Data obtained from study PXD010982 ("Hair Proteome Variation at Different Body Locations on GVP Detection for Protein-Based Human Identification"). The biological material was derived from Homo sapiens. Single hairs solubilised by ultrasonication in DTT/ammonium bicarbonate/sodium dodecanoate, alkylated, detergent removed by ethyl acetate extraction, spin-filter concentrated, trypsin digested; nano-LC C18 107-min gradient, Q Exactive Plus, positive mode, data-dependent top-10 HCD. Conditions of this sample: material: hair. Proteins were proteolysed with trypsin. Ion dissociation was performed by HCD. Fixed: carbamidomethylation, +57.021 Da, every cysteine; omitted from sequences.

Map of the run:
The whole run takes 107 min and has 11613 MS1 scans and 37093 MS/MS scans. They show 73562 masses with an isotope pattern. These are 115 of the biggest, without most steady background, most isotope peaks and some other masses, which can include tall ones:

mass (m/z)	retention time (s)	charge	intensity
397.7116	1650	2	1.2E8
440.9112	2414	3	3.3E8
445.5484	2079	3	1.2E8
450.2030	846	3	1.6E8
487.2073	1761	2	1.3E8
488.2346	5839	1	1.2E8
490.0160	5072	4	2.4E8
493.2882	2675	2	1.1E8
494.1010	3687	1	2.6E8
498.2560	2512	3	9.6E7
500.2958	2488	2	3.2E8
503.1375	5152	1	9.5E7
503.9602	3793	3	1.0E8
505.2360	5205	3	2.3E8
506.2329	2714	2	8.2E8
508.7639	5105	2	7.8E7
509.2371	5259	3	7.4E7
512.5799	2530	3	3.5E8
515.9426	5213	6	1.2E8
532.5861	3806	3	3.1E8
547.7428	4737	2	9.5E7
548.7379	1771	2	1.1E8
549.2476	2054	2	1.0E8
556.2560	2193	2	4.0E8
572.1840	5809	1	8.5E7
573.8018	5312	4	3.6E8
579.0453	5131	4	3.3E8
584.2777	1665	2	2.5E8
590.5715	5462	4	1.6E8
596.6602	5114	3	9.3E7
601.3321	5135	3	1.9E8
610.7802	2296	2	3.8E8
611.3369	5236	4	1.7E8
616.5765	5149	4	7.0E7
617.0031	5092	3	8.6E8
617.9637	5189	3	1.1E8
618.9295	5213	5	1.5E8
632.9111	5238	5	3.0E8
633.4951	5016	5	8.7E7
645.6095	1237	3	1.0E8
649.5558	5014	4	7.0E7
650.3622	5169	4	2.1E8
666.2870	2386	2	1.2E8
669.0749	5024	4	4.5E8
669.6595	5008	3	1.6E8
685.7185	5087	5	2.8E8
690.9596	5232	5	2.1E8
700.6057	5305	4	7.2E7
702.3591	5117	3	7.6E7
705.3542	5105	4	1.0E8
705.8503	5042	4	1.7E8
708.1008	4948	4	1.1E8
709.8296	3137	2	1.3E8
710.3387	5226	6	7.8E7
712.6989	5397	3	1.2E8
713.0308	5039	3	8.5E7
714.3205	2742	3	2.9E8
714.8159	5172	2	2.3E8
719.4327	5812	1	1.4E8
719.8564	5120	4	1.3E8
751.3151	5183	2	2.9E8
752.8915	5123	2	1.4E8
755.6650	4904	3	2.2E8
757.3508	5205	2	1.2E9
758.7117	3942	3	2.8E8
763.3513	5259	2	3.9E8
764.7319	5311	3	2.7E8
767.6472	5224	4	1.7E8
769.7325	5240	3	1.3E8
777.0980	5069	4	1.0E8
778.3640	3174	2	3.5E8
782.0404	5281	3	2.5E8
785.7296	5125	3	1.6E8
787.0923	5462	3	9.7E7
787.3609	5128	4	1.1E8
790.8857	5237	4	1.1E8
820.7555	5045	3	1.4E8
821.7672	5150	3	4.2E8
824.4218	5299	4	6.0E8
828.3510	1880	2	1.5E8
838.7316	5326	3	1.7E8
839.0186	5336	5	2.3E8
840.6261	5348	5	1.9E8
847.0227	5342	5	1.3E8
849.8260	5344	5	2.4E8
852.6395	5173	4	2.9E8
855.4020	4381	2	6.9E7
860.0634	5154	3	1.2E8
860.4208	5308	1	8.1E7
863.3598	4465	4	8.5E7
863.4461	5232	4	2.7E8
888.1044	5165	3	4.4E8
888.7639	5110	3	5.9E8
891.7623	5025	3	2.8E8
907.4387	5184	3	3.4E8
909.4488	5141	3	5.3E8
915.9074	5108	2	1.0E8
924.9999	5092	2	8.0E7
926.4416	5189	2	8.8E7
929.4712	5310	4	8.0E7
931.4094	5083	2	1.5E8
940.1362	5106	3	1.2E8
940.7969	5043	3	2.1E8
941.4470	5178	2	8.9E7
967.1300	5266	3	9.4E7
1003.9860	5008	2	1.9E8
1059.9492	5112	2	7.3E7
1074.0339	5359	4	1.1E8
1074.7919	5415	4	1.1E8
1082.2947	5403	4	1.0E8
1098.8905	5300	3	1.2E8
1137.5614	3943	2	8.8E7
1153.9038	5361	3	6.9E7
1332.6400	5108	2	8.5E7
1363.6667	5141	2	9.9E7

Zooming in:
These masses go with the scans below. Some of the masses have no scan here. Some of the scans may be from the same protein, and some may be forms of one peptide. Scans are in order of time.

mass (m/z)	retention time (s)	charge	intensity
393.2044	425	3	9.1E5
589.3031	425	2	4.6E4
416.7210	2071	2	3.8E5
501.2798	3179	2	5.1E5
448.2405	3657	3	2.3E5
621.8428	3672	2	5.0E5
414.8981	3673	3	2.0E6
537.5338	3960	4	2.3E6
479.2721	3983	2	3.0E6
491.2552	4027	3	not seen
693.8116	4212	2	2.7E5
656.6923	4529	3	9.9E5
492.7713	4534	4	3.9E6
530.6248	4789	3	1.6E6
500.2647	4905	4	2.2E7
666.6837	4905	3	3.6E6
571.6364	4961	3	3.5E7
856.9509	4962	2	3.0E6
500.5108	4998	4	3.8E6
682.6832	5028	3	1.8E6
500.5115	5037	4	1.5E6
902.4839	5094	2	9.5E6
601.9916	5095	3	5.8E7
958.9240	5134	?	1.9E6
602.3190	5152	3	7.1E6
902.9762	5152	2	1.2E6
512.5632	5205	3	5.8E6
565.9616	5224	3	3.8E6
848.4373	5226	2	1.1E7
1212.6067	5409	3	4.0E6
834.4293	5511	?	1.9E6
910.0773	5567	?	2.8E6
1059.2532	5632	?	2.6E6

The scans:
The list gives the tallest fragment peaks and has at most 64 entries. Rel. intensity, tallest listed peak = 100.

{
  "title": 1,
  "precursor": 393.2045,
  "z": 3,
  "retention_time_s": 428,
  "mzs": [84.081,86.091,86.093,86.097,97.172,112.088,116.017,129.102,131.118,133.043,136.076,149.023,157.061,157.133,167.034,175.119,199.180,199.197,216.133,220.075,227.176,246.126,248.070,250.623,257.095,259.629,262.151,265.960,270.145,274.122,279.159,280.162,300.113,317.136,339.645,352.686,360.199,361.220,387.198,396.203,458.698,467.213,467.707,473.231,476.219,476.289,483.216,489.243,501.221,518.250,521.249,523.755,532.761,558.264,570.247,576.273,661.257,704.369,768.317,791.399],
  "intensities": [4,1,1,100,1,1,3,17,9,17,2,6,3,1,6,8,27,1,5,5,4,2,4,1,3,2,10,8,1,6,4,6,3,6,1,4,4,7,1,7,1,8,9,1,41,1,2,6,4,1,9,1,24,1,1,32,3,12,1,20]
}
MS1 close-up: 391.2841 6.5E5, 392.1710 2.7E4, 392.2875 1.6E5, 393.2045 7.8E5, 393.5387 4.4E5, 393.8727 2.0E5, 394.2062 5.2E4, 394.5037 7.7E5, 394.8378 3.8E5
Candidate sequences:
- ILCSKSENAR	99%
Source protein: Keratin, type I cuticular Ha3-I (KRT33A, O76009) (or a close relative)
Peak identities: Imm-K-NH3 (84.08) | Imm-L/I (86.10) | Imm-R-NH3 (112.09) | Imm-C(cam) (133.04) | y1 (175.12) | a2 (199.18) | internal SK (216.13) | internal CS-CO (220.08) | b2 (227.18) | internal LC-CO (246.13) | internal CS (248.07) | internal LC (274.12) | y6²⁺ (352.69) | y3 (360.20) | y7²⁺ (396.20) | y8-H2O²⁺ (467.21) | y8-NH3²⁺ (467.71) | y8²⁺ (476.22) | y4 (489.24) | y9-H2O²⁺ (523.76) | y9²⁺ (532.76) | y5-H2O (558.26) | y5 (576.27) | y6 (704.37) | y7 (791.40)

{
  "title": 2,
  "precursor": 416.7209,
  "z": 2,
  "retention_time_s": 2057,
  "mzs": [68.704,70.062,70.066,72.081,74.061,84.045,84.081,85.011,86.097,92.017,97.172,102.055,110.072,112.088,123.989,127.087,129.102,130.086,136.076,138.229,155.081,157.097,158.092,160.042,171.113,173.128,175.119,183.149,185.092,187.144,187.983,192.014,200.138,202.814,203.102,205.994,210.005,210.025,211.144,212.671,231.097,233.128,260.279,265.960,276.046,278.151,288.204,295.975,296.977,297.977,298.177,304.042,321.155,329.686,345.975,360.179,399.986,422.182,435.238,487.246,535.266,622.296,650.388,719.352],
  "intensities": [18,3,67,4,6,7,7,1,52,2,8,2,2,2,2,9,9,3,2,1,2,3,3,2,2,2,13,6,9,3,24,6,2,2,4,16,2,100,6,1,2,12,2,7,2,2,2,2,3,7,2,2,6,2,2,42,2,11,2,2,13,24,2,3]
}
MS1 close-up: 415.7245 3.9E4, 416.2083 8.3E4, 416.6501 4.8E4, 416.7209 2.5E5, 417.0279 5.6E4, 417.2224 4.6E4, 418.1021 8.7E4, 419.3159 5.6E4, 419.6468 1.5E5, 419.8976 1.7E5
Candidate sequences:
- LPSLSCR	95%
Source protein: Keratin, type I cuticular Ha3-I (KRT33A, O76009) (or a close relative)
Peak identities: Imm-P (70.07) | Imm-L/I (86.10) | Imm-R-NH3 (112.09) | internal PS-CO (157.10) | y1-NH3 (158.09) | y1 (175.12) | a2 (183.15) | internal PS (185.09) | b2 (211.14) | b3 (298.18) | y6²⁺ (360.18) | y3 (422.18) | y4 (535.27) | y5 (622.30) | y6 (719.35)

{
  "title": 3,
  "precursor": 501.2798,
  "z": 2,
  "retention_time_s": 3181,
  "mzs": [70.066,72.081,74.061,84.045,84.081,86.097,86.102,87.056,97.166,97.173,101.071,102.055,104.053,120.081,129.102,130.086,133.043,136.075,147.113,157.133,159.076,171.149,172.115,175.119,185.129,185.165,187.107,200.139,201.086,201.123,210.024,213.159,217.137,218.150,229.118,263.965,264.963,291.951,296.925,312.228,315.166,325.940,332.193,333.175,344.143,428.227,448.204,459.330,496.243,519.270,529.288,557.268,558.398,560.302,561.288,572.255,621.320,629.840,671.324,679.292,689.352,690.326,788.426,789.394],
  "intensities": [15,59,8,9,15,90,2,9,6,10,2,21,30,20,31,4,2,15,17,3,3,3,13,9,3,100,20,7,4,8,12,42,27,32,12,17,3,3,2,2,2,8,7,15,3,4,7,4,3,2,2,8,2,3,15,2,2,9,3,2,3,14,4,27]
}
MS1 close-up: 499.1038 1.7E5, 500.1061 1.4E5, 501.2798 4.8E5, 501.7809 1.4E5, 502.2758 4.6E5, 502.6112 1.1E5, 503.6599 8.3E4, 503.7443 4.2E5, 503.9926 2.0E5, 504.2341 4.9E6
Candidate sequences:
- LVVQ[+0.9840]IDN[+0.9840]AK	99%
Source protein: Keratin, type I cuticular Ha3-I (KRT33A, O76009) (or a close relative)
Peak identities: Imm-V (72.08) | Imm-K-NH3 (84.08) | Imm-L/I (86.10) | y1-H2O (129.10) | y1-NH3 (130.09) | y1 (147.11) | a2 (185.17) | y2-H2O (200.14) | y2-NH3 (201.12) | b2 (213.16) | y2 (218.15) | internal VQ[+0.9840] (229.12) | b3 (312.23) | y3-H2O (315.17) | y3 (333.18) | internal IDN[+0.9840] (344.14) | y4 (448.20) | y5 (561.29) | y6 (690.33) | y7 (789.39)

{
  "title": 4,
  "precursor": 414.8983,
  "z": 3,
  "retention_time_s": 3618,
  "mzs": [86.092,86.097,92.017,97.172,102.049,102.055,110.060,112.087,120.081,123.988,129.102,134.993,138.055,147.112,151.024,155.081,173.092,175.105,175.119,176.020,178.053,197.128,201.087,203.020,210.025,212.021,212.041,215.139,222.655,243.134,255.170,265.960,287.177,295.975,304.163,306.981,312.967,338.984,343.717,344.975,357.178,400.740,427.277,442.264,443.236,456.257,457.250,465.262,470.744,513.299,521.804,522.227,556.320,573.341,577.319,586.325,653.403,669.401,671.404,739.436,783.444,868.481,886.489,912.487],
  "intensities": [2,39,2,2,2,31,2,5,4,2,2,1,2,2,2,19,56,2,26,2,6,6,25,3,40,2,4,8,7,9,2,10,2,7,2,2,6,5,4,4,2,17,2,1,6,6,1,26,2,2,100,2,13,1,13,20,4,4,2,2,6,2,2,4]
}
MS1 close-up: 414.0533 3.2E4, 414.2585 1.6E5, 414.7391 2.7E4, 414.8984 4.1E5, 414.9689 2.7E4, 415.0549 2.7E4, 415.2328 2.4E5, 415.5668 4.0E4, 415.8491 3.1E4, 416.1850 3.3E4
Candidate sequences:
- AELENLIRER	99%
Source protein: Keratin, type I cuticular Ha3-I (KRT33A, O76009) (or a close relative)
Peak identities: Imm-L/I (86.10) | Imm-E (102.06) | Imm-R-NH3 (112.09) | a2 (173.09) | y1 (175.12) | b2 (201.09) | internal EL-CO (215.14) | internal EL (243.13) | y4²⁺ (287.18) | y2 (304.16) | y5²⁺ (343.72) | internal LEN (357.18) | y6²⁺ (400.74) | y3-NH3 (443.24) | y7-H2O²⁺ (456.26) | y7²⁺ (465.26) | y8²⁺ (521.80) | y4-NH3 (556.32) | y4 (573.34) | y9-H2O²⁺ (577.32) | y9²⁺ (586.33) | y5-NH3 (669.40) | y6-NH3 (783.44) | y7-NH3 (912.49)

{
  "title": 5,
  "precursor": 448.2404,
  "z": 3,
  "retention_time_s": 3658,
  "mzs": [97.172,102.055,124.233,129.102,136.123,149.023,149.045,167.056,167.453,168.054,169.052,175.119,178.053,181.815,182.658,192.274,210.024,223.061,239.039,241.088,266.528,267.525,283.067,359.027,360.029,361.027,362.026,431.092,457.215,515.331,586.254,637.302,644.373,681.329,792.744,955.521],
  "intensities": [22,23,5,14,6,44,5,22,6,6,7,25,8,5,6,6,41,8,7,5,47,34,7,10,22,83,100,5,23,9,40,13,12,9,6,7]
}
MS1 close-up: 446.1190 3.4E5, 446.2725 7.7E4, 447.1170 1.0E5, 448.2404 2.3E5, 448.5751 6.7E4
Candidate sequences:
- RDNAELENLIR	99%
Source protein: Keratin, type I cuticular Ha3-I (KRT33A, O76009) (or a close relative)
Peak identities: Imm-E (102.06) | y1 (175.12) | b4 (457.22) | y4 (515.33) | b5 (586.25) | y5 (644.37) | b6-H2O (681.33)

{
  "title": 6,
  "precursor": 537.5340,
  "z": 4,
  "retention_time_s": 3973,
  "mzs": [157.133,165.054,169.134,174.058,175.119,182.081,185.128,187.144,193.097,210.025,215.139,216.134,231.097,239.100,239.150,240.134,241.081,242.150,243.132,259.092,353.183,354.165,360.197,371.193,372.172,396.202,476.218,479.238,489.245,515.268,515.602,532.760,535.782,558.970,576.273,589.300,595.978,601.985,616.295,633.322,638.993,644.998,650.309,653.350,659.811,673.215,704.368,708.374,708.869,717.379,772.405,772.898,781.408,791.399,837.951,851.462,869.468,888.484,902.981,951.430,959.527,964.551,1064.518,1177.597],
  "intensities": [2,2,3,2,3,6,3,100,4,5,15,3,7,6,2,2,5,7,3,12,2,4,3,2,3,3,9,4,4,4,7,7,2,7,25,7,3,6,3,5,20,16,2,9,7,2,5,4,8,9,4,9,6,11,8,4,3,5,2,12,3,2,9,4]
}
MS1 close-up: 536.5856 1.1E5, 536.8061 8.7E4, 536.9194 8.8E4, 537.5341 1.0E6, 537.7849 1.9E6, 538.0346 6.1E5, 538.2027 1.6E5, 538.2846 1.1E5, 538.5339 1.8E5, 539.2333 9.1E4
Against scan 1, the neutral mass is about 969.52 Da heavier. Recurring here: that scan's y3, y4, y5, y6, y7, y7²⁺, y8²⁺ and y9²⁺.
Candidate sequences:
- TIEELQQKILCSKSENAR	99%
Source protein: Keratin, type I cuticular Ha3-I (KRT33A, O76009) (or a close relative)
Peak identities: y1 (175.12) | a2 (187.14) | b2 (215.14) | internal SK (216.13) | internal EE-CO (231.10) | internal EE-H2O (241.08) | internal LQ (242.15) | internal IE (243.13) | internal EE (259.09) | internal ELQ-H2O (353.18) | y3 (360.20) | internal ELQ (371.19) | y7²⁺ (396.20) | y8²⁺ (476.22) | y4 (489.25) | y9²⁺ (532.76) | y14³⁺ (558.97) | y5 (576.27) | y10²⁺ (589.30) | y15³⁺ (601.99) | y16³⁺ (645.00) | y11²⁺ (653.35) | y6 (704.37) | y12-H2O²⁺ (708.37) | y12-NH3²⁺ (708.87) | y12²⁺ (717.38) | y13-H2O²⁺ (772.41) | y13-NH3²⁺ (772.90) | y13²⁺ (781.41) | y7 (791.40) | y14²⁺ (837.95) | y8 (951.43) | y9 (1064.52) | y10 (1177.60)

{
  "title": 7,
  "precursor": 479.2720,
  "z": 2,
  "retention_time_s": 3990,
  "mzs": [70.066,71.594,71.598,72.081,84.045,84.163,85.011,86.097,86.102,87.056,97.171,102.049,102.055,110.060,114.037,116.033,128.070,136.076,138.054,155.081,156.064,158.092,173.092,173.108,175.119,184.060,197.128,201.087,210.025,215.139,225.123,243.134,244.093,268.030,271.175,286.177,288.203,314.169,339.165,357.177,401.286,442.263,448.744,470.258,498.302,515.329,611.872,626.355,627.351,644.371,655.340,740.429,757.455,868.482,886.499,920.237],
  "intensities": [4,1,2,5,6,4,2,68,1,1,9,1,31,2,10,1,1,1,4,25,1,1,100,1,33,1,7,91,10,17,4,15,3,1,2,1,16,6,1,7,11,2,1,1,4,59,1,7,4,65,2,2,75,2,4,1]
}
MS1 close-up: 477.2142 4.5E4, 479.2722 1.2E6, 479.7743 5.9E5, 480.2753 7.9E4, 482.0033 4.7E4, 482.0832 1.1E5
Against scan 4, the neutral mass is about 285.14 Da lighter. Shared peaks include that scan's b2 and y1. Shifted by that mass: that scan's y4 to 288.20 (y2 here).
Candidate sequences:
- AELENLIR	99%
Source protein: Keratin, type I cuticular Ha3-I (KRT33A, O76009) (or a close relative)
Peak identities: Imm-E-H2O (84.05) | Imm-L/I (86.10) | Imm-N (87.06) | Imm-E (102.06) | y1-NH3 (158.09) | a2 (173.09) | y1 (175.12) | b2 (201.09) | internal EL-CO (215.14) | internal EL-H2O (225.12) | internal EL (243.13) | internal EN (244.09) | y2-NH3 (271.18) | a3 (286.18) | y2 (288.20) | b3 (314.17) | internal LEN-H2O (339.17) | internal LEN (357.18) | y3 (401.29) | internal LENL (470.26) | y4-NH3 (498.30) | y4 (515.33) | y5-H2O (626.36) | y5-NH3 (627.35) | y5 (644.37) | y6-NH3 (740.43) | y6 (757.46) | y7-H2O (868.48) | y7 (886.50)

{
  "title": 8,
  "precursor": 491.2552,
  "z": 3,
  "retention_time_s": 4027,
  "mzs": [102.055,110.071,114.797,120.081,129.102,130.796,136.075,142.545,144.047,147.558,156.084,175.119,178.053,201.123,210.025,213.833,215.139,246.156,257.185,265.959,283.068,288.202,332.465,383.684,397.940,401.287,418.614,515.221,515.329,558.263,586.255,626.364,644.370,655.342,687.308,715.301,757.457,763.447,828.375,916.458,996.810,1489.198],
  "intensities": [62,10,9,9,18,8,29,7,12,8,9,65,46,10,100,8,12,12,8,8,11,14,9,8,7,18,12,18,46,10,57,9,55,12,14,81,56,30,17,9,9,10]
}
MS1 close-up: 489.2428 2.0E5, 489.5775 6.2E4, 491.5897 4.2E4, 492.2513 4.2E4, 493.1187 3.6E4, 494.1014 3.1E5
Compared with scan 5, this peptide measures about 129.04 Da heavier. Shared peaks include that scan's y1, y4 and y5. Moved by the same mass: that scan's b4 to 586.26 (b5 here), b5 to 715.30 (b6 here).
Candidate sequences:
- ERDNAELENLIR	99%
Source protein: Keratin, type I cuticular Ha3-I (KRT33A, O76009) (or a close relative)
Peak identities: a1 (102.06) | y1 (175.12) | y2 (288.20) | y3 (401.29) | b4 (515.22) | y4 (515.33) | a5 (558.26) | b5 (586.26) | y5-H2O (626.36) | y5 (644.37) | a6 (687.31) | b6 (715.30) | y6 (757.46) | b7 (828.38)

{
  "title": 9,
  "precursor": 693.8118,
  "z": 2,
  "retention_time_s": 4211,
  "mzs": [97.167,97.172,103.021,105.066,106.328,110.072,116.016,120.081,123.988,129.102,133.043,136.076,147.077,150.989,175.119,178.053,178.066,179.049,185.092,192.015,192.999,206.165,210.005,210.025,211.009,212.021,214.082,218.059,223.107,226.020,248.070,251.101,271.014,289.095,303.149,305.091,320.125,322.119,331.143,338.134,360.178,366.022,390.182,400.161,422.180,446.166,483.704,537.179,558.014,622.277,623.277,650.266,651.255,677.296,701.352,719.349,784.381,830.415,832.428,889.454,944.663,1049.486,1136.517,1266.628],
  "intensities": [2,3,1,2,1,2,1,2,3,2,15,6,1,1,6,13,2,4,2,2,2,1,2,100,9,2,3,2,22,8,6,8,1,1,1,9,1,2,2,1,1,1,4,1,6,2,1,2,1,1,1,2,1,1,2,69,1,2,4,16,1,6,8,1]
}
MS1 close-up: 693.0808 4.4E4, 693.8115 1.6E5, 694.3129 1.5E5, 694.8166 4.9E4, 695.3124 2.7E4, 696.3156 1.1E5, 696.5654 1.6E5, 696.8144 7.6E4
Against scan 2, this peptide measures about 554.18 Da heavier. The peaks in common include scan 2's y1, y3, y6 and y6²⁺.
Candidate sequences:
- SYSCGLPSLSCR	99%
Source protein: Keratin, type I cuticular Ha3-I (KRT33A, O76009) (or a close relative)
Peak identities: Imm-C(cam) (133.04) | Imm-Y (136.08) | y1 (175.12) | internal PS (185.09) | internal CG (218.06) | a2 (223.11) | internal SC (248.07) | b2 (251.10) | internal SCG (305.09) | b3-H2O (320.13) | internal CGL (331.14) | b3 (338.13) | y6²⁺ (360.18) | y3 (422.18) | b5-H2O (537.18) | y6 (719.35) | y7 (832.43) | y8 (889.45) | y9 (1049.49) | y10 (1136.52)

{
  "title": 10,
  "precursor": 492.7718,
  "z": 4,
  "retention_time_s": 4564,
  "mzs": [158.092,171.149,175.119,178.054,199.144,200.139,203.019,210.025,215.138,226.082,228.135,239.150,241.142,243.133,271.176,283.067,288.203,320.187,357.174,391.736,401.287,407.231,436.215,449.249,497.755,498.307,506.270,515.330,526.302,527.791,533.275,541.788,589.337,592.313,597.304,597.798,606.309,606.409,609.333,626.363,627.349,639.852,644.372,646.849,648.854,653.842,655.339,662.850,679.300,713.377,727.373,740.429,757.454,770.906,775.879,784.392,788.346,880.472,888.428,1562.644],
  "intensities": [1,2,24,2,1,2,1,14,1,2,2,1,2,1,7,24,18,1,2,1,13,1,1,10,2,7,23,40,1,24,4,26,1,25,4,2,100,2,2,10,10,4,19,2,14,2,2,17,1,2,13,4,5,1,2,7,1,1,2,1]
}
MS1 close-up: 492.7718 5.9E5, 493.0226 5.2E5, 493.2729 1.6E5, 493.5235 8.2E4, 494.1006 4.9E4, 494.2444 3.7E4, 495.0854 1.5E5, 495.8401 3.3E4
Compared with scan 8, the neutral mass is about 496.31 Da heavier. Recurring here: scan 8's y1, y2, y3, y4, y5 and y6.
Candidate sequences:
- VRQLERDNAELENLIR	99%
Source protein: Keratin, type I cuticular Ha3-I (KRT33A, O76009) (or a close relative)
Peak identities: y1-NH3 (158.09) | y1 (175.12) | internal NL-CO (200.14) | internal LE-CO (215.14) | internal NL (228.14) | b2-NH3 (239.15) | internal LE (243.13) | y2-NH3 (271.18) | y2 (288.20) | internal LEN (357.17) | b6²⁺ (391.74) | y3 (401.29) | b7²⁺ (449.25) | b8-NH3²⁺ (497.76) | y4-NH3 (498.31) | b8²⁺ (506.27) | y4 (515.33) | b9-NH3²⁺ (533.28) | b9²⁺ (541.79) | b10-H2O²⁺ (597.30) | b10-NH3²⁺ (597.80) | b10²⁺ (606.31) | b5-NH3 (609.33) | b5 (626.36) | y5-NH3 (627.35) | y5 (644.37) | b11-H2O²⁺ (653.84) | b11²⁺ (662.85) | b12²⁺ (727.37) | y6-NH3 (740.43) | y6 (757.45) | b13-NH3²⁺ (775.88) | b13²⁺ (784.39)

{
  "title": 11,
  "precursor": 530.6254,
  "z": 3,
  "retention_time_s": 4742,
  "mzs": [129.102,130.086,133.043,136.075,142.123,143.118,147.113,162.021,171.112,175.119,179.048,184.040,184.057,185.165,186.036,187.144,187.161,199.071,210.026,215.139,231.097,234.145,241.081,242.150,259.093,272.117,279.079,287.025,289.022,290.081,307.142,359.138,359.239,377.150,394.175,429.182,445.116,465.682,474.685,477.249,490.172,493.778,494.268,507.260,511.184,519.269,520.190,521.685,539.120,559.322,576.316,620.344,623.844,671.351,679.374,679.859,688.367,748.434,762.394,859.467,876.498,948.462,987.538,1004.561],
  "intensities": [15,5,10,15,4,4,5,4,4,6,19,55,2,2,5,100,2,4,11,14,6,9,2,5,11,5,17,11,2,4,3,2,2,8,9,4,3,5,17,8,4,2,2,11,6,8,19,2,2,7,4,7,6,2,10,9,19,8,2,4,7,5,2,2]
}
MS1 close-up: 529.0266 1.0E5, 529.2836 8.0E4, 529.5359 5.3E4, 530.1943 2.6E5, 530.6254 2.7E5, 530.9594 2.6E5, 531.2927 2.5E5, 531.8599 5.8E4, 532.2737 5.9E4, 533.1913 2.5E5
Compared with scan 6, this peptide measures about 557.25 Da lighter. The peaks in common include scan 6's b2. Shifted by that mass: that scan's y6 to 147.11 (y1 here), y7 to 234.15 (y2 here), y8 to 394.18 (y3 here), y9 to 507.26 (y4 here), y10 to 620.34 (y5 here).
Candidate sequences:
- TIEELQQKILCSK	99%
Source protein: Keratin, type I cuticular Ha3-I (KRT33A, O76009) (or a close relative)
Peak identities: y1-H2O (129.10) | y1-NH3 (130.09) | Imm-C(cam) (133.04) | y1 (147.11) | a2 (187.14) | b2 (215.14) | internal EE-CO (231.10) | y2 (234.15) | internal EE-H2O (241.08) | internal LQ (242.15) | internal EE (259.09) | y3-NH3 (377.15) | y3 (394.18) | b8-NH3²⁺ (477.25) | y8-H2O²⁺ (493.78) | y8-NH3²⁺ (494.27) | y4 (507.26) | y9²⁺ (559.32) | y5 (620.34) | y10²⁺ (623.84) | y11-NH3²⁺ (679.86) | y11²⁺ (688.37) | y6 (748.43) | y7-NH3 (859.47) | y7 (876.50) | y8-NH3 (987.54) | y8 (1004.56)

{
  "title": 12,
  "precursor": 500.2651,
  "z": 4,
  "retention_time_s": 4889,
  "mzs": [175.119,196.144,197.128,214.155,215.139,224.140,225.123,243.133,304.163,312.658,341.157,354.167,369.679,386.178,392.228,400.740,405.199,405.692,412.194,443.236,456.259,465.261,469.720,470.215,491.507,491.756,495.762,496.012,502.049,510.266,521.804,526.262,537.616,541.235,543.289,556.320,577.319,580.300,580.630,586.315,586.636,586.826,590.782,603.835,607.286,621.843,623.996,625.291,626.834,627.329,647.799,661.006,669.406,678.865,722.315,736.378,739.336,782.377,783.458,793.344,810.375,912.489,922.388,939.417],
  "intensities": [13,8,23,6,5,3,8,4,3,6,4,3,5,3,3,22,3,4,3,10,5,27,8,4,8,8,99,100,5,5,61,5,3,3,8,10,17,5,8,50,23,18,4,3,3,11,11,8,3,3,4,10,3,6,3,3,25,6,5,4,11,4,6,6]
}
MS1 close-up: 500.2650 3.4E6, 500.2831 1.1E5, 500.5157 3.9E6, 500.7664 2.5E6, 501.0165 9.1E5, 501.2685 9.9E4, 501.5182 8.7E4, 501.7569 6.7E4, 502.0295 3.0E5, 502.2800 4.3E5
Relative to scan 4, this peptide measures about 755.36 Da heavier. The peaks in common include scan 4's y1, y2, y6²⁺, y7²⁺ and y8²⁺.
Candidate sequences:
- QLERDNAELENLIRER	99%
Source protein: Keratin, type I cuticular Ha3-I (KRT33A, O76009) (or a close relative)
Peak identities: y1 (175.12) | a2 (214.16) | internal LE-CO (215.14) | b2-H2O (224.14) | b2-NH3 (225.12) | internal LE (243.13) | y2 (304.16) | b5-H2O²⁺ (312.66) | b3-NH3 (354.17) | b6-H2O²⁺ (369.68) | internal RDN (386.18) | y6-NH3²⁺ (392.23) | y6²⁺ (400.74) | b7-H2O²⁺ (405.20) | b7-NH3²⁺ (405.69) | y3-NH3 (443.24) | y7-H2O²⁺ (456.26) | y7²⁺ (465.26) | b8-H2O²⁺ (469.72) | b8-NH3²⁺ (470.22) | precursor-H2O⁴⁺ (495.76) | precursor-NH3⁴⁺ (496.01) | b4-NH3 (510.27) | y8²⁺ (521.80) | b9-H2O²⁺ (526.26) | y13³⁺ (543.29) | y4-NH3 (556.32) | y9-H2O²⁺ (577.32) | b10-H2O²⁺ (590.78) | y10²⁺ (621.84) | y15³⁺ (624.00) | b5-NH3 (625.29) | b11-H2O²⁺ (647.80) | y5-NH3 (669.41) | y11²⁺ (678.87) | y12²⁺ (736.38) | b6-NH3 (739.34) | b7-NH3 (810.38) | y7-NH3 (912.49) | b8-NH3 (939.42)

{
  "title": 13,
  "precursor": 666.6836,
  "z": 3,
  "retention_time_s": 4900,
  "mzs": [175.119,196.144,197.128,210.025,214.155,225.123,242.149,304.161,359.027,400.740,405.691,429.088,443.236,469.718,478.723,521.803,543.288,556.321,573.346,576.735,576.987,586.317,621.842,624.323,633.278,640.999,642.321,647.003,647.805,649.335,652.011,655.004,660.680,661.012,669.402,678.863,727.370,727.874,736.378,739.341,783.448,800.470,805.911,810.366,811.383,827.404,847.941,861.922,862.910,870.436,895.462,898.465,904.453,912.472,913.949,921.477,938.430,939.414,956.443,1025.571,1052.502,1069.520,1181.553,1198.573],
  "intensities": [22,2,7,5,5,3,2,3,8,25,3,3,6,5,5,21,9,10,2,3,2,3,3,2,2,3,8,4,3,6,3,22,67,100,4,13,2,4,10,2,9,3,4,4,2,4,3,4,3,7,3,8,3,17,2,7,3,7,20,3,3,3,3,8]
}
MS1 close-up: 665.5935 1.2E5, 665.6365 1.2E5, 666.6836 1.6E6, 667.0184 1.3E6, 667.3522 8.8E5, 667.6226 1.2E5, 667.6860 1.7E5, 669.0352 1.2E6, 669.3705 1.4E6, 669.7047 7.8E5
Same neutral mass as scan 12, in a different charge state and at about the same time. The peaks in common include that scan's y1, y2, y6²⁺, y8²⁺, y10²⁺, y11²⁺, y12²⁺ and y13³⁺.
Candidate sequences:
- QLERDNAELENLIRER	99%
Source protein: Keratin, type I cuticular Ha3-I (KRT33A, O76009) (or a close relative)
Peak identities: y1 (175.12) | a2 (214.16) | b2-NH3 (225.12) | b2 (242.15) | y2 (304.16) | y6²⁺ (400.74) | b7-NH3²⁺ (405.69) | y3-NH3 (443.24) | b8-H2O²⁺ (469.72) | b8²⁺ (478.72) | y8²⁺ (521.80) | y13³⁺ (543.29) | y4-NH3 (556.32) | y4 (573.35) | y9²⁺ (586.32) | y10²⁺ (621.84) | b5 (642.32) | b11-H2O²⁺ (647.81) | precursor-H2O³⁺ (660.68) | precursor-NH3³⁺ (661.01) | y5-NH3 (669.40) | y11²⁺ (678.86) | y12-H2O²⁺ (727.37) | y12²⁺ (736.38) | b6-NH3 (739.34) | y6-NH3 (783.45) | y6 (800.47) | y13-NH3²⁺ (805.91) | b7-NH3 (810.37) | b7 (827.40) | b14²⁺ (847.94) | y14-NH3²⁺ (870.44) | b15²⁺ (912.47) | b8-H2O (938.43) | b8-NH3 (939.41) | b8 (956.44) | y8-NH3 (1025.57) | b9-NH3 (1052.50) | b9 (1069.52) | b10-NH3 (1181.55) | b10 (1198.57)

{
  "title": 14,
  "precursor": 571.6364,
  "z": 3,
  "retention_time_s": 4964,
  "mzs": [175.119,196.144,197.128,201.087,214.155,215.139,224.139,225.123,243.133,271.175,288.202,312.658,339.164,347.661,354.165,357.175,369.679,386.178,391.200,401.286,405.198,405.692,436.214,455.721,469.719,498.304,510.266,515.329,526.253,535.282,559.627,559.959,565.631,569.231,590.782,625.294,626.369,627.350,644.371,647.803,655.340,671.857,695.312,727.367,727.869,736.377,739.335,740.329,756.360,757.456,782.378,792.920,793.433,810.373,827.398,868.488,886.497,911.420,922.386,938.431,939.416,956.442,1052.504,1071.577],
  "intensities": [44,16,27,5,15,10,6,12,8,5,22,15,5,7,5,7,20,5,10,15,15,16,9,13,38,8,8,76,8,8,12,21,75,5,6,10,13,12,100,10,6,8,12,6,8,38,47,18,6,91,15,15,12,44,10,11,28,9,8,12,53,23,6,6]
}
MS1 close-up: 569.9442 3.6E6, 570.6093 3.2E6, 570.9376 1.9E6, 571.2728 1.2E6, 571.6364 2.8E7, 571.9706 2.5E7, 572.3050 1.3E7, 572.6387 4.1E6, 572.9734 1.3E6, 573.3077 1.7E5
Against scan 8, the neutral mass is about 241.14 Da heavier. Recurring here: that scan's y1, y2, y3, y4, y5 and y6. Shifted by that mass: scan 8's b4 to 756.36 (b6 here), b5 to 827.40 (b7 here), b6 to 956.44 (b8 here).
Candidate sequences:
- QLERDNAELENLIR	99%
Source protein: Keratin, type I cuticular Ha3-I (KRT33A, O76009) (or a close relative)
Peak identities: y1 (175.12) | internal AE (201.09) | a2 (214.16) | internal LE-CO (215.14) | b2-H2O (224.14) | b2-NH3 (225.12) | internal LE (243.13) | y2-NH3 (271.18) | y2 (288.20) | b5-H2O²⁺ (312.66) | internal LEN-H2O (339.16) | b3-NH3 (354.17) | internal LEN (357.18) | b6-H2O²⁺ (369.68) | internal RDN (386.18) | y3 (401.29) | b7-H2O²⁺ (405.20) | b7-NH3²⁺ (405.69) | b8-H2O²⁺ (469.72) | y4-NH3 (498.30) | b4-NH3 (510.27) | y4 (515.33) | precursor-H2O³⁺ (565.63) | b10-H2O²⁺ (590.78) | b5-NH3 (625.29) | y5-NH3 (627.35) | y5 (644.37) | b11-H2O²⁺ (647.80) | y11²⁺ (671.86) | y12-H2O²⁺ (727.37) | y12-NH3²⁺ (727.87) | y12²⁺ (736.38) | b6-NH3 (739.34) | b6 (756.36) | y6 (757.46) | y13²⁺ (792.92) | b7-NH3 (810.37) | b7 (827.40) | y7-H2O (868.49) | y7 (886.50) | b8-H2O (938.43) | b8-NH3 (939.42) | b8 (956.44) | b9-NH3 (1052.50) | y9 (1071.58)

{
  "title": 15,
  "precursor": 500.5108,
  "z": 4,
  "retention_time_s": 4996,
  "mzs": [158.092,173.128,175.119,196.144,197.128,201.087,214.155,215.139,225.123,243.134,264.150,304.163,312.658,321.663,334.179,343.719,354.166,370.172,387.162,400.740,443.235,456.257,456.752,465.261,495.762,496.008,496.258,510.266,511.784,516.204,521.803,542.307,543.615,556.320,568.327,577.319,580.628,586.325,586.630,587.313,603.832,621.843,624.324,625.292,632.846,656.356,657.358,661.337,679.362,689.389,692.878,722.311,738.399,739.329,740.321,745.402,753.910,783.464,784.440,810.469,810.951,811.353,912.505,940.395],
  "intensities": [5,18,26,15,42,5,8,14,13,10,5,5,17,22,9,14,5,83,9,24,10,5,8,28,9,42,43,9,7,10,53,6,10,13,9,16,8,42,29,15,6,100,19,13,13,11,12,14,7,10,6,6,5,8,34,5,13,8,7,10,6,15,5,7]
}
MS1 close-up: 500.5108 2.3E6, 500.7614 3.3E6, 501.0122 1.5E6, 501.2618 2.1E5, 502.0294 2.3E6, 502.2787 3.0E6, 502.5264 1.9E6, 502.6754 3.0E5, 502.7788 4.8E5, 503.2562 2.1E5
Relative to scan 12, the neutral mass is about 0.98 Da heavier. Recurring here: scan 12's y1, y2, y6²⁺, y7²⁺, y8²⁺ and y10²⁺. Moved by the same mass, divided by the ion's charge: scan 12's y11²⁺ to 679.36, y13³⁺ to 543.62, y15³⁺ to 624.32.
Candidate sequences:
- QLERDN[+0.9840]AELENLIRER	85%
- Q[+0.9840]LERDNAELENLIRER	15%
The site of the modification is ambiguous.
Source protein: Keratin, type I cuticular Ha3-I (KRT33A, O76009) (or a close relative)
Peak identities for the first candidate: y1-NH3 (158.09) | y1 (175.12) | internal AE (201.09) | a2 (214.16) | internal LE-CO (215.14) | b2-NH3 (225.12) | internal LE (243.13) | b4²⁺ (264.15) | y2 (304.16) | b5-H2O²⁺ (312.66) | b5²⁺ (321.66) | y5²⁺ (343.72) | b3-NH3 (354.17) | b6-H2O²⁺ (370.17) | internal RDN[+0.9840] (387.16) | y6²⁺ (400.74) | y3-NH3 (443.24) | y7-H2O²⁺ (456.26) | y7-NH3²⁺ (456.75) | y7²⁺ (465.26) | precursor-H2O⁴⁺ (496.01) | precursor-NH3⁴⁺ (496.26) | b4-NH3 (510.27) | internal ERDN[+0.9840] (516.20) | y8²⁺ (521.80) | y13³⁺ (543.62) | y4-NH3 (556.32) | y9-H2O²⁺ (577.32) | y9²⁺ (586.33) | y14³⁺ (586.63) | y10²⁺ (621.84) | y15³⁺ (624.32) | b5-NH3 (625.29) | y11²⁺ (679.36) | b6-H2O (739.33) | b6-NH3 (740.32) | b7-NH3 (811.35) | b8-NH3 (940.40)

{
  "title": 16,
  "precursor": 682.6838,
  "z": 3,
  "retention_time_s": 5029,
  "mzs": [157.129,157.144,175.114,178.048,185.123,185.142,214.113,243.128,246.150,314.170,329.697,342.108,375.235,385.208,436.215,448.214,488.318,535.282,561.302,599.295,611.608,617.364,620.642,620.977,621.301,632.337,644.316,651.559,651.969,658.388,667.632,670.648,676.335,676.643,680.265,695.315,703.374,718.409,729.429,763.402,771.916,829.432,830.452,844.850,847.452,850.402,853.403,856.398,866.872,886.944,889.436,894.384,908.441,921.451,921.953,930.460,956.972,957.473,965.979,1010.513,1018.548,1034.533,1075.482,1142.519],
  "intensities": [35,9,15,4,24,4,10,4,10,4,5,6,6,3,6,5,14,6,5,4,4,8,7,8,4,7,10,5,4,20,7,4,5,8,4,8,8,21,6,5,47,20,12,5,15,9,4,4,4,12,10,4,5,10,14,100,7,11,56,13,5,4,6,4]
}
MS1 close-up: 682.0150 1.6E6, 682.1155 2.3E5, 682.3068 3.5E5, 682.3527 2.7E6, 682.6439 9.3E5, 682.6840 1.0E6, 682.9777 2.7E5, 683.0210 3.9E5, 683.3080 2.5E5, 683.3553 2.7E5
Candidate sequences:
- LASDDFRTKYETELSLR with an M+2 precursor	99%
Source protein: Keratin, type I cuticular Ha3-I (KRT33A, O76009) (or a close relative)
Peak identities: y3 (375.24) | y4 (488.32) | b10²⁺ (599.30) | y5 (617.36) | y15³⁺ (620.64) | y15³⁺ iso1 (620.98) | precursor-NH3³⁺ (676.34) | y6 (718.41) | y12-NH3²⁺ (763.40) | y12²⁺ (771.92) | y13²⁺ (829.43) | y7 (847.45) | y14²⁺ (886.94) | y15-H2O²⁺ (921.45) | y15-NH3²⁺ (921.95) | y15²⁺ (930.46) | y16-H2O²⁺ (956.97) | y16-NH3²⁺ (957.47) | y16²⁺ (965.98) | y8 (1010.51) | b9 (1034.53)

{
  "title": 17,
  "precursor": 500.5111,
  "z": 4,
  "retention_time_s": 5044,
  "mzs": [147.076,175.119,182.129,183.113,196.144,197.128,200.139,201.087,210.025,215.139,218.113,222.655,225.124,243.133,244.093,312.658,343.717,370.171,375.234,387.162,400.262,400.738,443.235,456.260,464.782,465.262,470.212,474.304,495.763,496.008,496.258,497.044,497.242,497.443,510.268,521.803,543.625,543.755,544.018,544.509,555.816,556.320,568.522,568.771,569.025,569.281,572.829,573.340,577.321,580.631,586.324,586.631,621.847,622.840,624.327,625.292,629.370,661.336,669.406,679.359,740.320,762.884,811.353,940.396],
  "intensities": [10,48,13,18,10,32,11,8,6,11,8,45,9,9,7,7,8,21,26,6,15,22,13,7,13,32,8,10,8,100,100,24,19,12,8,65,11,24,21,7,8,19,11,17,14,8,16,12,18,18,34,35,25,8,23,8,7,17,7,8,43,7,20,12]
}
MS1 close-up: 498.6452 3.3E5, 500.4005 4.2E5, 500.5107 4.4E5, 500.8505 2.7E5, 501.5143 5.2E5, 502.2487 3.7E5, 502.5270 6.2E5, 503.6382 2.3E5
The same precursor as scan 15. Shared peaks include scan 15's y7²⁺, y8²⁺, y9²⁺, y10²⁺, y11²⁺, y13³⁺, y14³⁺ and y15³⁺.
Candidate sequences:
- QLERDN[+0.9840]AELENLIRER	85%
- Q[+0.9840]LERDNAELENLIRER	10%
The site of the modification is ambiguous.
Source protein: Keratin, type I cuticular Ha3-I (KRT33A, O76009) (or a close relative)
Peak identities for the first candidate: y1 (175.12) | internal AE (201.09) | internal LE-CO (215.14) | b2-NH3 (225.12) | internal LE (243.13) | internal EN (244.09) | b5-H2O²⁺ (312.66) | y5²⁺ (343.72) | b6-H2O²⁺ (370.17) | internal RDN[+0.9840] (387.16) | y6²⁺ (400.74) | y3-NH3 (443.24) | y7-H2O²⁺ (456.26) | y7²⁺ (465.26) | b8-H2O²⁺ (470.21) | precursor-H2O⁴⁺ (496.01) | precursor-NH3⁴⁺ (496.26) | b4-NH3 (510.27) | y8²⁺ (521.80) | y13³⁺ (543.63) | y4-NH3 (556.32) | y4 (573.34) | y9-H2O²⁺ (577.32) | y9²⁺ (586.32) | y14³⁺ (586.63) | y10²⁺ (621.85) | y15³⁺ (624.33) | b5-NH3 (625.29) | y5-NH3 (669.41) | y11²⁺ (679.36) | b6-NH3 (740.32) | b7-NH3 (811.35) | b8-NH3 (940.40)

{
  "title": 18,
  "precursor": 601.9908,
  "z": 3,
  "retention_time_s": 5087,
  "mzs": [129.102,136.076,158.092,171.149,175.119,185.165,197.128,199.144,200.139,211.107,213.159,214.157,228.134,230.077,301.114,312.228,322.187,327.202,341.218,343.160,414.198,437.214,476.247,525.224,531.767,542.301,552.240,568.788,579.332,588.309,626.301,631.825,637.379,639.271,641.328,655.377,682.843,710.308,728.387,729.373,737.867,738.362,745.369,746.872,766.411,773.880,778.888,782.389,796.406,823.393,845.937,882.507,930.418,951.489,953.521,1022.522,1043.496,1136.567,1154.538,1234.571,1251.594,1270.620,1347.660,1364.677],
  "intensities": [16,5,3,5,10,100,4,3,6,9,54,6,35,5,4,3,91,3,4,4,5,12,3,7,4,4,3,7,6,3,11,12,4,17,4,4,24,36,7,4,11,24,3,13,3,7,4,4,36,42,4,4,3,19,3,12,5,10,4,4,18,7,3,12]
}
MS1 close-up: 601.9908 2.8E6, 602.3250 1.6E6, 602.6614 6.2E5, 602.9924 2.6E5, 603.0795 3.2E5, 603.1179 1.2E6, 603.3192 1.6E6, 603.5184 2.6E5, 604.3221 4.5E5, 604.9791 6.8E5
Candidate sequences:
- LVVQIDNAKLASDDFR	99%
Source protein: Keratin, type I cuticular Ha3-I (KRT33A, O76009) (or a close relative)
Peak identities: y1-NH3 (158.09) | internal VV-CO (171.15) | y1 (175.12) | a2 (185.17) | internal VV (199.14) | internal AK (200.14) | b2 (213.16) | internal VQ (228.13) | internal DN (230.08) | internal DNA (301.11) | b3 (312.23) | y2 (322.19) | internal VVQ (327.20) | internal VQI (341.22) | internal IDN (343.16) | internal IDNA (414.20) | y3 (437.21) | y8²⁺ (476.25) | y4 (552.24) | y10²⁺ (568.79) | y11²⁺ (626.30) | y5 (639.27) | y12²⁺ (682.84) | y6 (710.31) | y13-H2O²⁺ (737.87) | y13-NH3²⁺ (738.36) | y13²⁺ (746.87) | y14²⁺ (796.41) | y7 (823.39) | y15²⁺ (845.94) | y8 (951.49) | y9 (1022.52) | y10 (1136.57) | y11-NH3 (1234.57) | y11 (1251.59) | y12-NH3 (1347.66) | y12 (1364.68)

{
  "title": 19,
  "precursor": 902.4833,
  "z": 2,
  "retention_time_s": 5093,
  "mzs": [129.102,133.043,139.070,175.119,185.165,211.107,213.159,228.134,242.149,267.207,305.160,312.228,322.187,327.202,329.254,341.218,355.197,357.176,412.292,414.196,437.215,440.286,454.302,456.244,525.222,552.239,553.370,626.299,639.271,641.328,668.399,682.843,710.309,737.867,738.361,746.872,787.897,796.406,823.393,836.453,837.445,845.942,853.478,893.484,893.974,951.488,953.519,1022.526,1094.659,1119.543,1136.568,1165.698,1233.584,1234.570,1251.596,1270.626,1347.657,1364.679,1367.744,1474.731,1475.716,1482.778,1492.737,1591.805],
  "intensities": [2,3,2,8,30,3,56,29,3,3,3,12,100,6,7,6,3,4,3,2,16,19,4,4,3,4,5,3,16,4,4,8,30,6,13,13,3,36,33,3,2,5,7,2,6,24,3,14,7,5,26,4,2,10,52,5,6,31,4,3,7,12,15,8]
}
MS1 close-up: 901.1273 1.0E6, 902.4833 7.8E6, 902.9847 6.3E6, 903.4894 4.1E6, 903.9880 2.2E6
Same neutral mass as scan 18, in a different charge state and at about the same time. Shared peaks include scan 18's y10, y11, y11²⁺, y12, y12²⁺, y13²⁺, y14²⁺ and y15²⁺.
Candidate sequences:
- LVVQIDNAKLASDDFR	99%
Source protein: Keratin, type I cuticular Ha3-I (KRT33A, O76009) (or a close relative)
Peak identities: y1 (175.12) | a2 (185.17) | b2 (213.16) | internal VQ (228.13) | internal QI (242.15) | y2-NH3 (305.16) | b3 (312.23) | y2 (322.19) | internal VVQ (327.20) | internal VQI (341.22) | internal QID (357.18) | a4 (412.29) | internal IDNA (414.20) | y3 (437.22) | b4 (440.29) | internal VQID (456.24) | y4 (552.24) | b5 (553.37) | y11²⁺ (626.30) | y5 (639.27) | b6 (668.40) | y12²⁺ (682.84) | y6 (710.31) | y13-H2O²⁺ (737.87) | y13-NH3²⁺ (738.36) | y13²⁺ (746.87) | y14-NH3²⁺ (787.90) | y14²⁺ (796.41) | y7 (823.39) | b8-NH3 (836.45) | y15²⁺ (845.94) | b8 (853.48) | precursor-H2O²⁺ (893.48) | precursor-NH3²⁺ (893.97) | y8 (951.49) | y9 (1022.53) | b10 (1094.66) | y10-NH3 (1119.54) | y10 (1136.57) | b11 (1165.70) | y11-H2O (1233.58) | y11-NH3 (1234.57) | y11 (1251.60) | y12-NH3 (1347.66) | y12 (1364.68) | b13 (1367.74) | y13-H2O (1474.73) | y13-NH3 (1475.72) | b14 (1482.78) | y13 (1492.74) | y14 (1591.81)

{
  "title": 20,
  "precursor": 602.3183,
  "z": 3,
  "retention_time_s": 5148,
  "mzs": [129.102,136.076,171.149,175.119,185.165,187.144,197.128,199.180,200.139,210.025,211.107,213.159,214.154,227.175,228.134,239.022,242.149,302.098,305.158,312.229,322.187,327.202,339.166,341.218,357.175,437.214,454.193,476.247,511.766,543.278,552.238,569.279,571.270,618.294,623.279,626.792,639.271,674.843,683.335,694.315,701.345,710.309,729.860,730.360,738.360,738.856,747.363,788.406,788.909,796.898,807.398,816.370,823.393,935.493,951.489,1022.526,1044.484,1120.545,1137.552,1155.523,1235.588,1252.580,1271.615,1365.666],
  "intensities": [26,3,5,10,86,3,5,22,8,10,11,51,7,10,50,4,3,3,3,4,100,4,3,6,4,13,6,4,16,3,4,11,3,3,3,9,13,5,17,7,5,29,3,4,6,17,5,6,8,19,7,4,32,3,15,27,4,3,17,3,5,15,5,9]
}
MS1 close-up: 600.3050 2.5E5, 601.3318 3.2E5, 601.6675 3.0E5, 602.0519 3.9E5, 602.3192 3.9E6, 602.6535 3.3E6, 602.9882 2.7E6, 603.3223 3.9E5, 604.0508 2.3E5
Compared with scan 19, this peptide measures about 0.98 Da heavier. Recurring here: scan 19's y2, y3, y4, y5, y6, y7, y8 and y9. Moved by the same mass, divided by the ion's charge: that scan's y10 to 1137.55, y11 to 1252.58, y11²⁺ to 626.79, y12 to 1365.67, y12²⁺ to 683.34.
Candidate sequences:
- LVVQIDN[+0.9840]AKLASDDFR	99%
Source protein: Keratin, type I cuticular Ha3-I (KRT33A, O76009) (or a close relative)
Peak identities: y1 (175.12) | a2 (185.17) | internal AK (200.14) | b2 (213.16) | internal QI-CO (214.15) | internal VQ (228.13) | internal QI (242.15) | internal DN[+0.9840]A (302.10) | y2-NH3 (305.16) | b3 (312.23) | y2 (322.19) | internal VVQ (327.20) | internal VQI (341.22) | internal QID (357.18) | y3 (437.21) | y8²⁺ (476.25) | y9²⁺ (511.77) | y4 (552.24) | y10²⁺ (569.28) | y11²⁺ (626.79) | y5 (639.27) | y12²⁺ (683.34) | y6 (710.31) | y13-H2O²⁺ (738.36) | y13-NH3²⁺ (738.86) | y13²⁺ (747.36) | y14²⁺ (796.90) | b15-NH3²⁺ (807.40) | y7 (823.39) | y8 (951.49) | y9 (1022.53) | y10 (1137.55) | y11 (1252.58) | y12 (1365.67)

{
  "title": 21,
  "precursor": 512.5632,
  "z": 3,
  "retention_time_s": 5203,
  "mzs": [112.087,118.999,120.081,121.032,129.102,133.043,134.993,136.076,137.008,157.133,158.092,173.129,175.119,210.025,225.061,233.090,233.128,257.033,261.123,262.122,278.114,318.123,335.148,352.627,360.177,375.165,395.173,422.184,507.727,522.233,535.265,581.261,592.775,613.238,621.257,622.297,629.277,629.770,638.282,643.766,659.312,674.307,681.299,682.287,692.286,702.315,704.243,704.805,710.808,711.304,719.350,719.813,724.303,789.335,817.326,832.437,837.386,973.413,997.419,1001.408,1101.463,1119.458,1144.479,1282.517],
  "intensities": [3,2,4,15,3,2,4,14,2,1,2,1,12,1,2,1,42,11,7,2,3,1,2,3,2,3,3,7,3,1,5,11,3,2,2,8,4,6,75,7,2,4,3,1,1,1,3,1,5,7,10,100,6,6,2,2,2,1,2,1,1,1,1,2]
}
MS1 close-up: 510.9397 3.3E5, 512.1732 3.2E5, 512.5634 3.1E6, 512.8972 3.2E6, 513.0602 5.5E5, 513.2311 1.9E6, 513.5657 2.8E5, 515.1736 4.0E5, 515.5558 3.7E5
Candidate sequences:
- M[+15.9949]SYSCGLPSLSCR with an M+2 precursor	85%
- another sequence or form	15%
Source protein: Keratin, type I cuticular Ha3-I (KRT33A, O76009) (or a close relative)
Peak identities: Imm-R-NH3 (112.09) | Imm-C(cam) (133.04) | Imm-Y (136.08) | y1-NH3 (158.09) | y1 (175.12) | y2-NH3 (318.12) | y2 (335.15) | y6²⁺ (360.18) | y3 (422.18) | y4 (535.27) | y5 (622.30) | y6-NH3 (702.32) | y6 (719.35) | y7 (832.44)

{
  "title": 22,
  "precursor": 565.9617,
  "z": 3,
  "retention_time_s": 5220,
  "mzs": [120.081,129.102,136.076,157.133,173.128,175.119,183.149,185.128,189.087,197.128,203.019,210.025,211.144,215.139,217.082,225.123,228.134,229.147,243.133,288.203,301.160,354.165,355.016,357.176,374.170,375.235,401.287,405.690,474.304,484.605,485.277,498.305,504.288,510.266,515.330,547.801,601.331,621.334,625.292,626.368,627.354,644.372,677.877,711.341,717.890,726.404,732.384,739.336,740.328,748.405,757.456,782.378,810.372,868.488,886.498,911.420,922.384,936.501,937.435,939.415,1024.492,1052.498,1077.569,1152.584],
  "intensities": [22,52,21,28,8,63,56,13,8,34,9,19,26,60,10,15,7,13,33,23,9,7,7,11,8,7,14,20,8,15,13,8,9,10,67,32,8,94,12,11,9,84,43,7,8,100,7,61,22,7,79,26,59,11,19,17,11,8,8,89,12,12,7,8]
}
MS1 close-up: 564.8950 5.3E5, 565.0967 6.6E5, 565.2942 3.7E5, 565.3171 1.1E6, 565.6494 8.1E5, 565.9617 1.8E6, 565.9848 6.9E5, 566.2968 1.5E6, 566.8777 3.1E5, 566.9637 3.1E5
Against scan 14, the neutral mass is about 17.02 Da lighter. The peaks in common include scan 14's y1, y2, y3, y4, y5, y6 and y7. Shifted by that mass: scan 14's b6 to 739.34, b7 to 810.37, b8 to 939.42.
Candidate sequences:
- [-17.0265]-QLERDNAELENLIR	99%
Source protein: Keratin, type I cuticular Ha3-I (KRT33A, O76009) (or a close relative)
Peak identities: y1 (175.12) | a2 (197.13) | internal LE-CO (215.14) | b2 (225.12) | internal NL (228.13) | internal LE (243.13) | y2 (288.20) | b3 (354.17) | internal LEN (357.18) | y3 (401.29) | b7²⁺ (405.69) | y4-NH3 (498.31) | b4 (510.27) | y4 (515.33) | b5 (625.29) | y5 (644.37) | a6 (711.34) | b6 (739.34) | y6 (757.46) | a7 (782.38) | b7 (810.37) | y7-H2O (868.49) | y7 (886.50) | a8 (911.42) | b8-NH3 (922.38) | b8 (939.42) | b9 (1052.50)

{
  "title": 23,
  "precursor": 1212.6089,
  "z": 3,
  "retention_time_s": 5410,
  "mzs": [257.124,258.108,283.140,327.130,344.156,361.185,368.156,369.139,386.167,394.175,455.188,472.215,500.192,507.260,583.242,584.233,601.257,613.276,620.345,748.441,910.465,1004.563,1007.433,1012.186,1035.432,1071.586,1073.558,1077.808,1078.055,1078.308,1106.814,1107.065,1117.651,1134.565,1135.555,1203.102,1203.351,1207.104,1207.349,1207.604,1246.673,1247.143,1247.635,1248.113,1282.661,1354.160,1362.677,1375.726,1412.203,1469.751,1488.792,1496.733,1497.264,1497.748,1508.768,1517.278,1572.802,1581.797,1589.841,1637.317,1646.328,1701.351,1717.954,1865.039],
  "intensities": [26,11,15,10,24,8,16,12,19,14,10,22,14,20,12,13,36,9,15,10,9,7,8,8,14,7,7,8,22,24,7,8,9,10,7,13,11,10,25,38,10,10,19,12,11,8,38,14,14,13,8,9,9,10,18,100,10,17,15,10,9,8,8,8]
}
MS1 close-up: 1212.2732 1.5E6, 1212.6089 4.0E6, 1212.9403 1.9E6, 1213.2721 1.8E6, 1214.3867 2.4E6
Candidate sequences:
- SQQQEPLVCASYQSYFKTIEELQQKILCSK with an M+2 precursor	99%
Source protein: Keratin, type I cuticular Ha3-I (KRT33A, O76009) (or a close relative)
Peak identities: internal QQ (257.12) | internal QE (258.11) | b3-NH3 (327.13) | b3 (344.16) | internal QQE-H2O (368.16) | internal QQE (386.17) | y3 (394.18) | b4-NH3 (455.19) | b4 (472.22) | y4 (507.26) | b5-H2O (583.24) | b5-NH3 (584.23) | b5 (601.26) | y5 (620.35) | y6 (748.44) | b8 (910.47) | y8 (1004.56) | y9 (1117.65) | y10 (1246.67) | y20²⁺ (1247.14) | y20²⁺ iso1 (1247.64) | y21²⁺ (1282.66) | y22-NH3²⁺ (1354.16) | y22²⁺ (1362.68) | y11 (1375.73) | y23²⁺ (1412.20) | y12 (1488.79) | y25-NH3²⁺ (1508.77) | y25²⁺ (1517.28) | y26²⁺ (1581.80) | y13 (1589.84) | y27-NH3²⁺ (1637.32) | y28-NH3²⁺ (1701.35) | y14 (1717.95) | y15 (1865.04)

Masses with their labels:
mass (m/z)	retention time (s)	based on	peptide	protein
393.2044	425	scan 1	ILCSKSENAR	KRT33A (or a close relative)
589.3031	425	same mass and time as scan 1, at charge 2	ILCSKSENAR	KRT33A (or a close relative)
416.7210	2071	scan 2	LPSLSCR	KRT33A (or a close relative)
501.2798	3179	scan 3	LVVQ[+0.9840]IDN[+0.9840]AK	KRT33A (or a close relative)
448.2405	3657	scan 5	RDNAELENLIR	KRT33A (or a close relative)
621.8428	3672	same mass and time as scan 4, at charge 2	AELENLIRER	KRT33A (or a close relative)
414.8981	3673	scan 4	AELENLIRER	KRT33A (or a close relative)
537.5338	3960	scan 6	TIEELQQKILCSKSENAR	KRT33A (or a close relative)
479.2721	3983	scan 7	AELENLIR	KRT33A (or a close relative)
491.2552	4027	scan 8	ERDNAELENLIR	KRT33A (or a close relative)
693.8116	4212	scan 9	SYSCGLPSLSCR	KRT33A (or a close relative)
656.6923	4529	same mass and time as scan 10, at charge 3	VRQLERDNAELENLIR	KRT33A (or a close relative)
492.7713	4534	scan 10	VRQLERDNAELENLIR	KRT33A (or a close relative)
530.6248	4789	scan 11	TIEELQQKILCSK	KRT33A (or a close relative)
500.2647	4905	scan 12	QLERDNAELENLIRER	KRT33A (or a close relative)
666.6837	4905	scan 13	QLERDNAELENLIRER	KRT33A (or a close relative)
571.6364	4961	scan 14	QLERDNAELENLIR	KRT33A (or a close relative)
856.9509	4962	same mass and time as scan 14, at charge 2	QLERDNAELENLIR	KRT33A (or a close relative)
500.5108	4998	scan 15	QLERDN[+0.9840]AELENLIRER (site uncertain)	KRT33A (or a close relative)
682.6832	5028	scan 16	LASDDFRTKYETELSLR with an M+2 precursor	KRT33A (or a close relative)
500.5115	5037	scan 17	QLERDN[+0.9840]AELENLIRER (site uncertain)	KRT33A (or a close relative)
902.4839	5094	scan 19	LVVQIDNAKLASDDFR	KRT33A (or a close relative)
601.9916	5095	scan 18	LVVQIDNAKLASDDFR	KRT33A (or a close relative)
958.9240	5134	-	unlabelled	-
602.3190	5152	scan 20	LVVQIDN[+0.9840]AKLASDDFR	KRT33A (or a close relative)
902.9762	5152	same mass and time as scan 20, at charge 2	LVVQIDN[+0.9840]AKLASDDFR	KRT33A (or a close relative)
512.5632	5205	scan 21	M[+15.9949]SYSCGLPSLSCR with an M+2 precursor	KRT33A (or a close relative)
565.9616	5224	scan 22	[-17.0265]-QLERDNAELENLIR	KRT33A (or a close relative)
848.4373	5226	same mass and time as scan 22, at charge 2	[-17.0265]-QLERDNAELENLIR	KRT33A (or a close relative)
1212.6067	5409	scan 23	SQQQEPLVCASYQSYFKTIEELQQKILCSK with an M+2 precursor	KRT33A (or a close relative)
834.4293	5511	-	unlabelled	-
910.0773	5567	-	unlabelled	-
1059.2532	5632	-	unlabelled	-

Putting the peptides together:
- Scans 1, 2, 3, 4, 5, 6, 7, 8, 9, 10, 11, 12, 13, 14, 15, 16, 17, 18, 19, 20, 21, 22 and 23: 17 peptides of Keratin, type I cuticular Ha3-I (KRT33A, O76009). These scans cover residues 1-13 and 74-152 of its 404 residues. 12 of the peptides could also come from a close relative.